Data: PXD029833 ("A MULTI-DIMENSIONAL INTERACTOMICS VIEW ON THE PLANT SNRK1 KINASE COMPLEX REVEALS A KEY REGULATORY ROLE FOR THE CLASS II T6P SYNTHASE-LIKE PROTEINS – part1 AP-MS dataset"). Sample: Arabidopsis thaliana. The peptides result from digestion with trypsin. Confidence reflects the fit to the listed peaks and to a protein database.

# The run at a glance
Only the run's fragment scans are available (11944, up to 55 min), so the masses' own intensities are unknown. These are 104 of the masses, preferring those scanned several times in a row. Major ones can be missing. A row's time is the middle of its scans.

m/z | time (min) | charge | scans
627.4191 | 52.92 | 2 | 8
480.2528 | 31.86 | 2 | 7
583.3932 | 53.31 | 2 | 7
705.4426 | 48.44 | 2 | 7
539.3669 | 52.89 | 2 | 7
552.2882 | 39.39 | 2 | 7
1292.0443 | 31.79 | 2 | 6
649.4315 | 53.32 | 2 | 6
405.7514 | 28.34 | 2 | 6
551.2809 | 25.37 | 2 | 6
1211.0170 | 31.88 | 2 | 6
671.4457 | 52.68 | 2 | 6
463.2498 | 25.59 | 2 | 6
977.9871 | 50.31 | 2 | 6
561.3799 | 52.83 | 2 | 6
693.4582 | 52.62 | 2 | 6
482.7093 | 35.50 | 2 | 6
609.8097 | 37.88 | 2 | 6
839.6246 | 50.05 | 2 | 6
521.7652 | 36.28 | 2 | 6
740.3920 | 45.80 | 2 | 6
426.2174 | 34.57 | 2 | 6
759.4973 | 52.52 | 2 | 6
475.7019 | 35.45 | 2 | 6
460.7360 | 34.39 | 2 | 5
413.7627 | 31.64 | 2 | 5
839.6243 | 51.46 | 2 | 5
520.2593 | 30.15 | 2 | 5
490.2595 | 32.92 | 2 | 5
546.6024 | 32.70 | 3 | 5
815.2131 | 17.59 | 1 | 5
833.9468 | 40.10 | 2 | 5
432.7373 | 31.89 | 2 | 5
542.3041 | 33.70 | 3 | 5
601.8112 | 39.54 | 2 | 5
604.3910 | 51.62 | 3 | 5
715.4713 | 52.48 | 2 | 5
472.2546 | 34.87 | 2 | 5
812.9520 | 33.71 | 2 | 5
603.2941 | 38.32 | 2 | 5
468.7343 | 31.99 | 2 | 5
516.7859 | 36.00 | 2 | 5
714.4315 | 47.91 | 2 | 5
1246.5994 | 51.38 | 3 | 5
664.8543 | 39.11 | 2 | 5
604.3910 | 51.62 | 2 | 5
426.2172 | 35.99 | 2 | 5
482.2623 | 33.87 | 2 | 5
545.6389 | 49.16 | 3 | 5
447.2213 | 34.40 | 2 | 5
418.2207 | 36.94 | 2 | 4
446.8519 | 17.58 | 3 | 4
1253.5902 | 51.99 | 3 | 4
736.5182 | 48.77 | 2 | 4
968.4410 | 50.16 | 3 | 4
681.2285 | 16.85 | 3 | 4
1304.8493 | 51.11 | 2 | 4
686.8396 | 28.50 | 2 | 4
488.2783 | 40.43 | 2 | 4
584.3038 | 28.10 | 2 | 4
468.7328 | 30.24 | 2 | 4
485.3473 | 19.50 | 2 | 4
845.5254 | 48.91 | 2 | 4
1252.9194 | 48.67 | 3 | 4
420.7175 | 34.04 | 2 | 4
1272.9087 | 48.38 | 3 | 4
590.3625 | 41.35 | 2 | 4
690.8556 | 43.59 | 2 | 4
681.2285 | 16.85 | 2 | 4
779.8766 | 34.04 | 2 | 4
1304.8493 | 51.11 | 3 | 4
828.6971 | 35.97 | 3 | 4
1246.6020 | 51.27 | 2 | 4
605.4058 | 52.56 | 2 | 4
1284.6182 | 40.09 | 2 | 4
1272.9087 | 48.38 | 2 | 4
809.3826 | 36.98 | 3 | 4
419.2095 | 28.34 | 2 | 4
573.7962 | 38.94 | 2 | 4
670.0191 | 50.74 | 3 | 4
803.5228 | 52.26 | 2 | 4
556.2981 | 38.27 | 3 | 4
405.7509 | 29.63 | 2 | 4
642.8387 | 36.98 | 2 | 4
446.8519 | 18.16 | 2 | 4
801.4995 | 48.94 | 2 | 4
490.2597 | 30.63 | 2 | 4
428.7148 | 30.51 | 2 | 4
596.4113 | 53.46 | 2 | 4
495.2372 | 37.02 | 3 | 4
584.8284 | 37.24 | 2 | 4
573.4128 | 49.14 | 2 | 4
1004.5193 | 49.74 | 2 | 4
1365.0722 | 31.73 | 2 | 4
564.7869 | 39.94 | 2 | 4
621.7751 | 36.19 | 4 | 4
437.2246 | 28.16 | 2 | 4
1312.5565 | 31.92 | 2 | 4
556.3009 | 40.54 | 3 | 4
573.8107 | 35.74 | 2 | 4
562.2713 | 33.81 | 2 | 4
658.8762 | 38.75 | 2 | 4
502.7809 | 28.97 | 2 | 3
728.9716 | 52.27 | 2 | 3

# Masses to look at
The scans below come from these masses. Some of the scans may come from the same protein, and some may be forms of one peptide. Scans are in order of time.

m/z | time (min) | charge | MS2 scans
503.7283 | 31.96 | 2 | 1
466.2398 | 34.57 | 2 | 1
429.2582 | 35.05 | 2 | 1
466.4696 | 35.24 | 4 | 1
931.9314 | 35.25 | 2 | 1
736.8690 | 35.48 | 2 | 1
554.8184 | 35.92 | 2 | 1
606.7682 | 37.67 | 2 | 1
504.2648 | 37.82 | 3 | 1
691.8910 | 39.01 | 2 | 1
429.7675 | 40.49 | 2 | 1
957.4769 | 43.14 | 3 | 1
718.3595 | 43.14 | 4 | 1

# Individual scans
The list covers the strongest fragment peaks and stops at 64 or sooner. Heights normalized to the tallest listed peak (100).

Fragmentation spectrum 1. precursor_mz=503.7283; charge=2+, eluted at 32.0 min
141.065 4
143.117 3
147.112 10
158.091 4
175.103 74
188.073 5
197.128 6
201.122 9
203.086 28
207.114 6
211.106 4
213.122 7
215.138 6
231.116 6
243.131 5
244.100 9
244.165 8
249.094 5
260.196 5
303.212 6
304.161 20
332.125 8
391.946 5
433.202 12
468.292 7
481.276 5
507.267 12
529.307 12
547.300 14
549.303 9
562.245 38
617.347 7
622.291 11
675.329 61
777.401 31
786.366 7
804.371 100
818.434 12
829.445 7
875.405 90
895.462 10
Peak annotations:
- y6, 804.371
- y7, 875.405
- y5, 675.329
- y4, 562.245
- b2, 203.086
- y2, 304.161
- y3, 433.202
- b3, 332.125
- y6-H2O, 786.366
- int. EL-CO, 215.138
- int. EL, 243.131
- y1-NH3, 158.091
Best match: MAELEEER
Estimated probability: 0.99
Lower-ranked matches: none close
Source protein: Trihelix transcription factor GT-3a (GT-3A, Q9SDW0)

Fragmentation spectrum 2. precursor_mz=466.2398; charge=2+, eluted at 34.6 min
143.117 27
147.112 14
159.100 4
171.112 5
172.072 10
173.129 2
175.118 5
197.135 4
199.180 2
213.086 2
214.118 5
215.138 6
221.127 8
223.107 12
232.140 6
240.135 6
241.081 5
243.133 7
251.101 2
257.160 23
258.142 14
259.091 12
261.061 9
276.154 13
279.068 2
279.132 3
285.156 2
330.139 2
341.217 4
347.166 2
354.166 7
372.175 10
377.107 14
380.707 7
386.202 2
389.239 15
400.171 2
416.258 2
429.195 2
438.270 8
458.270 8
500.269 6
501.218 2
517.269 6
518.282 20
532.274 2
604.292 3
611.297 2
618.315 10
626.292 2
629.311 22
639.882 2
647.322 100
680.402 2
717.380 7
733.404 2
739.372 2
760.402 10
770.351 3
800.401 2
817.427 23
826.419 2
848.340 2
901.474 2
Peak annotations:
- y5, 647.322
- int. GI-CO, 143.117
- a4, 257.160
- y7, 817.427
- y5-H2O, 629.311
- y4, 518.282
- y3, 389.239
- y2-H2O, 258.142
- y1, 147.112
- y2, 276.154
- int. EE, 259.091
- b3, 172.072
- int. IEE, 372.175
- y6, 760.402
- int. IE, 243.133
- int. IEE-H2O, 354.166
- y6^2, 380.707
- int. IE-CO, 215.138
- y4-H2O, 500.269
- int. EE-H2O, 241.081
- int. GI, 171.112
- int. EELE, 501.218
- int. GIEE, 429.195
- y7-NH3, 800.401
- b4, 285.156
Best match: GGGIEELEK
Estimated probability: 0.99
Lower-ranked matches: none close
Source protein: Peroxisomal and mitochondrial division factor 2 (PMD2, Q9SHJ6)

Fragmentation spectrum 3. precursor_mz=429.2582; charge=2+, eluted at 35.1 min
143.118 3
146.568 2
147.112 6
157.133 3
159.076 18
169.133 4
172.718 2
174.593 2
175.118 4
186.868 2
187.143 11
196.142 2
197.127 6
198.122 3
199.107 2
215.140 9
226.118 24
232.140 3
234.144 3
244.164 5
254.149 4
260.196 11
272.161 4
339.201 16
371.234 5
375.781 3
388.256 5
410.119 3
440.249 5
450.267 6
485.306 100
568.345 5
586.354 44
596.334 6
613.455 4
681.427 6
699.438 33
Peak annotations:
- y4, 485.306
- y5, 586.354
- y6, 699.438
- int. PQ, 226.118
- b2, 159.076
- int. PQL, 339.201
- y2, 260.196
- int. LT-CO, 187.143
- int. LT, 215.140
- int. LT-H2O, 197.127
- y6-H2O, 681.427
- y1, 147.112
- y3, 388.256
- a3, 244.164
- y5-H2O, 568.345
- int. LTPQ, 440.249
- b3, 272.161
- b3-H2O, 254.149
- int. PQ-CO, 198.122
- int. TP, 199.107
Best match: SALTPQLK
Estimated probability: 0.99
Lower-ranked matches: none close
Source protein: Monothiol glutaredoxin-S14, chloroplastic (GRXS14, Q84Y95)

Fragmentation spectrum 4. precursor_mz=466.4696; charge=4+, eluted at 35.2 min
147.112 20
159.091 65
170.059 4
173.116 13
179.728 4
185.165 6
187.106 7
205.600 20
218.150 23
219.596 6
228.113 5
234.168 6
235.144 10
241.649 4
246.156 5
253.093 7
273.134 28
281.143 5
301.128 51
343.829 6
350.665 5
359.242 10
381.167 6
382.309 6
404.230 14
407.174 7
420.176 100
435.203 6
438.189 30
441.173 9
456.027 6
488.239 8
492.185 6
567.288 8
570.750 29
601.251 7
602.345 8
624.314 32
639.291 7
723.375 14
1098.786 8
Peak annotations:
- b3-H2O, 420.176
- imm. W, 159.091
- b2, 301.128
- y5, 624.314
- b3, 438.189
- b9^2, 570.750
- a2, 273.134
- y2, 218.150
- y1, 147.112
- y3, 404.230
- y6, 723.375
- int. STHD, 441.173
- y8^2, 488.239
- y4, 567.288
- int. VS, 187.106
- b4, 601.251
- int. HD, 253.093
- int. GYW, 407.174
- b3^2, 219.596
- b5^2, 350.665
Best match: HYHYVSTHDVGYWAK
Estimated probability: 0.99
Lower-ranked matches: none close
Source protein: Probable alpha,alpha-trehalose-phosphate synthase [UDP-forming] 9 (TPS9, Q9LRA7)

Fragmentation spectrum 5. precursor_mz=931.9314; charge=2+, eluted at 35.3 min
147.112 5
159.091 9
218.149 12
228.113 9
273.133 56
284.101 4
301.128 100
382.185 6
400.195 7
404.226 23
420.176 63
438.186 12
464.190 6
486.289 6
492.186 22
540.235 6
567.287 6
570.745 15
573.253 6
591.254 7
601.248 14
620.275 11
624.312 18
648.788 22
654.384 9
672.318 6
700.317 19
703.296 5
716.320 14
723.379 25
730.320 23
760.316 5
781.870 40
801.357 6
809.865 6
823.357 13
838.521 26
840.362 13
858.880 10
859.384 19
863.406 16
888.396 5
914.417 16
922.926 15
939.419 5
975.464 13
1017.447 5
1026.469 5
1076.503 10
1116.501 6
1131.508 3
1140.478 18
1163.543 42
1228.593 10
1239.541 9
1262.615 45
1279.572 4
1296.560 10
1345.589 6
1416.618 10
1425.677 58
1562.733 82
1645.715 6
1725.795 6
The same neutral mass as scan 4, in a different charge state and at about the same time. The peaks in common include scan 4's b4, b9^2, y1, y2, y3, y4, y5 and y6.
Peak annotations:
- b2, 301.128
- y13, 1562.733
- b3-H2O, 420.176
- y12, 1425.677
- a2, 273.133
- y11, 1262.615
- y10, 1163.543
- y13^2, 781.870
- y6, 723.379
- b12^2, 730.320
- y3, 404.226
- b11^2, 648.788
- b5, 700.317
- b14^2 isotope, 859.384
- y5, 624.312
- b9, 1140.478
- y14^2, 863.406
- b9^2, 570.745
- prec-H2O^2, 922.926
- b4, 601.248
- y8, 975.464
- b13^2, 823.357
- b3, 438.186
- y2, 218.149
- b10^2, 620.275
- b14^2, 858.880
- y9, 1076.503
- b11, 1296.560
- imm. W, 159.091
- b10, 1239.541
- int. HYV, 400.195
- b13, 1645.715
- int. YHY, 464.190
- y4, 567.287
- y14, 1725.795
- a4, 573.253
- a5, 672.318
- y1, 147.112
- b7, 888.396
Best match: HYHYVSTHDVGYWAK
Estimated probability: 0.99
Lower-ranked matches: none close
Source protein: Probable alpha,alpha-trehalose-phosphate synthase [UDP-forming] 9 (TPS9, Q9LRA7)

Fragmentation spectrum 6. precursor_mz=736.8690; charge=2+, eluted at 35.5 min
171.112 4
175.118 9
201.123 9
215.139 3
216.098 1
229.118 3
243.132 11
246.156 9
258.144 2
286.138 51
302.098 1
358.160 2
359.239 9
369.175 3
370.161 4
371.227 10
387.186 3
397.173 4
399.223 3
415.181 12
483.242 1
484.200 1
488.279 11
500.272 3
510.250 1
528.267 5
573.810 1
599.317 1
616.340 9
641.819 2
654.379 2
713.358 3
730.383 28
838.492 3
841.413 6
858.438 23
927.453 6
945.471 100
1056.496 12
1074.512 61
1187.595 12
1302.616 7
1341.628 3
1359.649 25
Peak annotations:
- y8, 945.471
- y9, 1074.512
- b3, 286.138
- y6, 730.383
- y12, 1359.649
- y7, 858.438
- y9-H2O, 1056.496
- y10, 1187.595
- int. GDLE, 415.181
- y4, 488.279
- int. LE, 243.132
- a4, 371.227
- y2, 246.156
- y5, 616.340
- y3, 359.239
- y1, 175.118
- int. DL-CO, 201.123
- y11, 1302.616
- y8-H2O, 927.453
- y7-NH3, 841.413
- b5, 528.267
- b2, 171.112
- y6-NH3, 713.358
- y12-H2O, 1341.628
- a5, 500.272
- b4, 399.223
- int. DL, 229.118
- int. LE-CO, 215.139
- a3, 258.144
- int. DLE, 358.160
- b5-H2O, 510.250
- y5-NH3, 599.317
- int. SQ, 216.098
Best match: IGDLESQNQELAR
Estimated probability: 0.99
Lower-ranked matches: none close
Source protein: Peroxisomal and mitochondrial division factor 2 (PMD2, Q9SHJ6)

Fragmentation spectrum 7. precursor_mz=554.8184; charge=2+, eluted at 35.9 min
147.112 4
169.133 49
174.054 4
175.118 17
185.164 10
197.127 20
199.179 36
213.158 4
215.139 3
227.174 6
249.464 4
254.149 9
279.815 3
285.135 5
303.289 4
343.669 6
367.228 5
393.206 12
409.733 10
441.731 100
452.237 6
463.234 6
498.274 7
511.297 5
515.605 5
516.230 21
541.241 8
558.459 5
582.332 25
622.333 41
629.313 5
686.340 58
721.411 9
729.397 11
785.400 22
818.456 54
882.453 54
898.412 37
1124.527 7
Peak annotations:
- y8^2, 441.731
- y6, 686.340
- y8-CH4SO, 818.456
- y8, 882.453
- int. PV-CO, 169.133
- y6-CH4SO, 622.333
- a2, 199.179
- y7, 785.400
- y4, 516.230
- int. PV, 197.127
- y1, 175.118
- y7^2, 393.206
- y8-CH4SO^2, 409.733
- int. PVG, 254.149
- y9^2, 498.274
- b2, 227.174
- y4-CH4SO, 452.237
- y6^2, 343.669
- y5, 629.313
- int. LPVG, 367.228
Best match: ILPVGIHM(+15.99)GR
Estimated probability: 0.99
Lower-ranked matches: none close
Source protein: Probable alpha,alpha-trehalose-phosphate synthase [UDP-forming] 9 (TPS9, Q9LRA7)

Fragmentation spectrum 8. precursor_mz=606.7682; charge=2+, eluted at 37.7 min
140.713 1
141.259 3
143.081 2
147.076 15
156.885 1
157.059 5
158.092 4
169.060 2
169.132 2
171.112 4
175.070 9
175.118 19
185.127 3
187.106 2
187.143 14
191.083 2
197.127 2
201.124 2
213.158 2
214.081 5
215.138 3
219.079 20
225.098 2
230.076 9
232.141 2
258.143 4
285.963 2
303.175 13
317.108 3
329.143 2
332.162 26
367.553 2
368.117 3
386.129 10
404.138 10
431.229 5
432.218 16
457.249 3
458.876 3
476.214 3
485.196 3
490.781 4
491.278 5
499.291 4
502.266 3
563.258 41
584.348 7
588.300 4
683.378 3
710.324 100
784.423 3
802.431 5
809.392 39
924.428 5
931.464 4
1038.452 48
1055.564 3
Peak annotations:
- y6, 710.324
- y10, 1038.452
- y5, 563.258
- y7, 809.392
- y1, 175.118
- y4, 432.218
- a2, 147.076
- y3, 303.175
- b5, 404.138
- b5-H2O, 386.129
- b2, 175.070
- int. GGD, 230.076
- b3-H2O, 214.081
- b2-H2O, 157.059
- y8, 924.428
- y1-NH3, 158.092
- int. SGGD, 317.108
- b6-H2O, 485.196
- int. GGDV, 329.143
- y2, 232.141
Best match: SSGGDVFMEAGR
Estimated probability: 0.99
Lower-ranked matches: none close
Source protein: Uncharacterized protein At4g26450 (At4g26450, P0CB21)

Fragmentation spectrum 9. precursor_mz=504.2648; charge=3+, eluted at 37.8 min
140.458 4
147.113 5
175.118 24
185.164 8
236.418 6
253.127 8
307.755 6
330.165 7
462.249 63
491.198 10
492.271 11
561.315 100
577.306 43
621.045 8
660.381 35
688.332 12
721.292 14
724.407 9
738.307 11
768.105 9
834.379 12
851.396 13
Peak annotations:
- y5, 561.315
- y4, 462.249
- y6, 660.381
- y1, 175.118
- b6-NH3, 721.292
- b7, 851.396
- b7-NH3, 834.379
- b6, 738.307
- b4-NH3, 491.198
Best match: QQHNTELVVGMVR
Estimated probability: 0.90
Lower-ranked matches: none close
Source protein: hypothetical protein (At3g17300, A0A384L5T1)

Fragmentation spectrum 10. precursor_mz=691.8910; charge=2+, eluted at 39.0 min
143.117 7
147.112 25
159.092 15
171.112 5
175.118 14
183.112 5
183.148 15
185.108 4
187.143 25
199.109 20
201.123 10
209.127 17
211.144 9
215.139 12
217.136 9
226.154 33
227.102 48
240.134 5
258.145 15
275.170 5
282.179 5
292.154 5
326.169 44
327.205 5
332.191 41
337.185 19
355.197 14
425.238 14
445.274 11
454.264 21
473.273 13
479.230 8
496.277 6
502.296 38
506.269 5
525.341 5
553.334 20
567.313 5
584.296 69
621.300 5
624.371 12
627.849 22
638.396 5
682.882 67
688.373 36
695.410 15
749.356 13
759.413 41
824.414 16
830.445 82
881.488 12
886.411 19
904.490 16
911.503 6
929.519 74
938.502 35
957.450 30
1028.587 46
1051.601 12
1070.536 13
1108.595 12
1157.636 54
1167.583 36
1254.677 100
Peak annotations:
- y12, 1254.677
- y8, 830.445
- y9, 929.519
- prec-H2O^2, 682.882
- y11, 1157.636
- int. PE, 227.102
- y10, 1028.587
- int. PEV, 326.169
- y7, 759.413
- y3, 332.191
- y5, 502.296
- y6, 688.373
- b9, 938.502
- b2, 226.154
- y1, 147.112
- y12^2, 627.849
- b4, 454.264
- b5, 553.334
- int. PE-CO, 199.109
- b3-H2O, 337.185
- b2-NH3, 209.127
- y2-NH3, 258.145
- b7, 695.410
- imm. W, 159.092
- b3, 355.197
- int. PEVV, 425.238
- b11, 1108.595
- b6, 624.371
- b8, 881.488
- b10, 1051.601
- y4, 445.274
- int. VA-CO, 143.117
- int. PEVVA, 496.277
- int. VA, 171.112
- y2, 275.170
- int. PEVVAA, 567.313
- a3, 327.205
- a5, 525.341
Best match: KPEVVAAWGIGQK
Estimated probability: 0.99
Lower-ranked matches: none close
Source protein: COP9 signalosome complex subunit 8 (CSN8, P43255)

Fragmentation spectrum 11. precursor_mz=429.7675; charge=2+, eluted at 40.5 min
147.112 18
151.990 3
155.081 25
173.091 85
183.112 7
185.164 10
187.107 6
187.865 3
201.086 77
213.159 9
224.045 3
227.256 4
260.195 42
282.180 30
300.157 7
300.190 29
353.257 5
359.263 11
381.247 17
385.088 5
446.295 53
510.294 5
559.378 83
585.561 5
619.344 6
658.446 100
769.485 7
Peak annotations:
- y6, 658.446
- a2, 173.091
- y5, 559.378
- b2, 201.086
- y4, 446.295
- y2, 260.195
- int. VLS-H2O, 282.180
- int. VLS, 300.190
- y1, 147.112
- y3, 359.263
- int. VL-CO, 185.164
- int. VL, 213.159
- b3, 300.157
- int. SV, 187.107
Best match: AEVLSVLK
Estimated probability: 0.99
Lower-ranked matches: none close
Source protein: Probable alpha,alpha-trehalose-phosphate synthase [UDP-forming] 9 (TPS9, Q9LRA7)

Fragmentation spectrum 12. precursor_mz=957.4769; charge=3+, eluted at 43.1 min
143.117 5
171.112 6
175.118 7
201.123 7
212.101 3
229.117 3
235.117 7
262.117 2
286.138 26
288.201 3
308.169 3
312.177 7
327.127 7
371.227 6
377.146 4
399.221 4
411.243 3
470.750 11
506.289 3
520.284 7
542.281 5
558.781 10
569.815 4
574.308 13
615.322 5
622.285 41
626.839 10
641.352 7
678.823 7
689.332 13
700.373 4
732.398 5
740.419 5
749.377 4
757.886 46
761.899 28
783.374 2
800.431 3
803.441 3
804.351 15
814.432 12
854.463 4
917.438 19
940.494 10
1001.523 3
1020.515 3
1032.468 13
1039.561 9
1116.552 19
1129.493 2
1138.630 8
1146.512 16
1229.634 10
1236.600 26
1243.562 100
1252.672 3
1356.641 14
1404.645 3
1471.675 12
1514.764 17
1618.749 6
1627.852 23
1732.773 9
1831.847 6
Peak annotations:
- y10, 1243.562
- b14^2, 757.886
- y10^2, 622.285
- y21^2, 1236.600
- b3, 286.138
- b15, 1627.852
- y7, 917.438
- b14, 1514.764
- y9, 1146.512
- y6, 804.351
- y11, 1356.641
- y4, 574.308
- y5, 689.332
- y8, 1032.468
- y12, 1471.675
- b15^2, 814.432
- b9^2, 470.750
- b12^2, 626.839
- b9, 940.494
- y14, 1732.773
- b10, 1039.561
- b11, 1138.630
- b10^2, 520.284
- int. LD-CO, 201.123
- y1, 175.118
- y11^2, 678.823
- int. PH, 235.117
- y2, 312.177
- int. PND, 327.127
- int. PHVAHV, 641.352
- y13, 1618.749
- y15, 1831.847
- b2, 171.112
- a4, 371.227
- a2, 143.117
- int. PHVAH, 542.281
- b7, 732.398
- b6-H2O, 615.322
- b13^2, 700.373
- b11^2, 569.815
- b14-NH3^2, 749.377
- b4, 399.221
- int. NFD, 377.146
- int. PN, 212.101
- y3, 411.243
- b12, 1252.672
- b8, 803.441
- int. LD, 229.117
- int. HVA, 308.169
- int. NF, 262.117
- y9-NH3, 1129.493
Best match: GLDIPHVAHVVNFDLPNDIDDYVHR
Estimated probability: 0.99
Lower-ranked matches: none close
Source protein: DEAD-box ATP-dependent RNA helicase 37 (RH37, Q84W89) (or a close relative)

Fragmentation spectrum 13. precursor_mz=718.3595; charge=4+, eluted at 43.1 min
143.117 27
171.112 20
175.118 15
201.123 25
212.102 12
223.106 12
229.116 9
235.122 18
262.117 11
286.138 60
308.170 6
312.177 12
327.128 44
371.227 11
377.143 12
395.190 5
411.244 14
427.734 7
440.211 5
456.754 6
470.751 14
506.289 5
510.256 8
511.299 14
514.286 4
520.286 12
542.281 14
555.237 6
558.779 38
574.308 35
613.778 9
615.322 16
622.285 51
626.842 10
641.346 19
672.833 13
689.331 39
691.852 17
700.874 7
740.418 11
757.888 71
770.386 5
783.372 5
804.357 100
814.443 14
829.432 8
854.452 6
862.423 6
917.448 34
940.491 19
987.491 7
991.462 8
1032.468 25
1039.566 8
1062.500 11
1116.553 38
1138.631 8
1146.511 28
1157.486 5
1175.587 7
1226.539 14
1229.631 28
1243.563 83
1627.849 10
The same neutral mass as scan 12, at another charge and at about the same time. Shared peaks include scan 12's y4, y5, y6, y7, y8, y9, y10 and y10^2.
Peak annotations:
- y6, 804.357
- y10, 1243.563
- b14^2, 757.888
- b3, 286.138
- y10^2, 622.285
- int. PND, 327.128
- y5, 689.331
- y4, 574.308
- y7, 917.448
- y9, 1146.511
- a2, 143.117
- y8, 1032.468
- int. LD-CO, 201.123
- b2, 171.112
- int. PHVAHV, 641.346
- b9, 940.491
- b6-H2O, 615.322
- y1, 175.118
- y3, 411.244
- y10-NH3, 1226.539
- b9^2, 470.751
- int. PHVAH, 542.281
- y2, 312.177
- int. PN, 212.102
- b10^2, 520.286
- int. NFD, 377.143
- int. NF, 262.117
- b12^2, 626.842
- b15, 1627.849
- int. LD, 229.116
- y10-NH3^2, 613.778
- b11, 1138.631
- b10, 1039.566
- y22^3, 862.423
- int. PNDID, 555.237
- int. HVA, 308.170
- int. DLPN, 440.211
Best match: GLDIPHVAHVVNFDLPNDIDDYVHR
Estimated probability: 0.99
Lower-ranked matches: none close
Source protein: DEAD-box ATP-dependent RNA helicase 37 (RH37, Q84W89) (or a close relative)

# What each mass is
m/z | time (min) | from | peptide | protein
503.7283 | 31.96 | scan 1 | MAELEEER | GT-3A
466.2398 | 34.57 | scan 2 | GGGIEELEK | PMD2
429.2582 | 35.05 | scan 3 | SALTPQLK | GRXS14
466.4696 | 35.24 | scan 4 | HYHYVSTHDVGYWAK | TPS9
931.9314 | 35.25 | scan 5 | HYHYVSTHDVGYWAK | TPS9
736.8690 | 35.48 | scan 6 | IGDLESQNQELAR | PMD2
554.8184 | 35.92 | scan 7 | ILPVGIHM(+15.99)GR | TPS9
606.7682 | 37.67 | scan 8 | SSGGDVFMEAGR | At4g26450
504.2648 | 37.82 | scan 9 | QQHNTELVVGMVR | hypothetical protein (A0A384L5T1)
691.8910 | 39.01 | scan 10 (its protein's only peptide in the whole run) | KPEVVAAWGIGQK | CSN8 (rests on one peptide)
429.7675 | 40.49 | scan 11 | AEVLSVLK | TPS9
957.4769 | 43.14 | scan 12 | GLDIPHVAHVVNFDLPNDIDDYVHR | RH37 (or a close relative)
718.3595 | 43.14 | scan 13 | GLDIPHVAHVVNFDLPNDIDDYVHR | RH37 (or a close relative)

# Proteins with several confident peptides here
- Scans 2 and 6: 2 peptides of Peroxisomal and mitochondrial division factor 2 (PMD2, Q9SHJ6). These scans cover residues 38-50 and 143-151 of its 323 residues.
- Scans 4, 5, 7 and 11: 3 peptides of Probable alpha,alpha-trehalose-phosphate synthase [UDP-forming] 9 (TPS9, Q9LRA7). These scans cover residues 301-310, 524-538 and 614-621 of its 867 residues.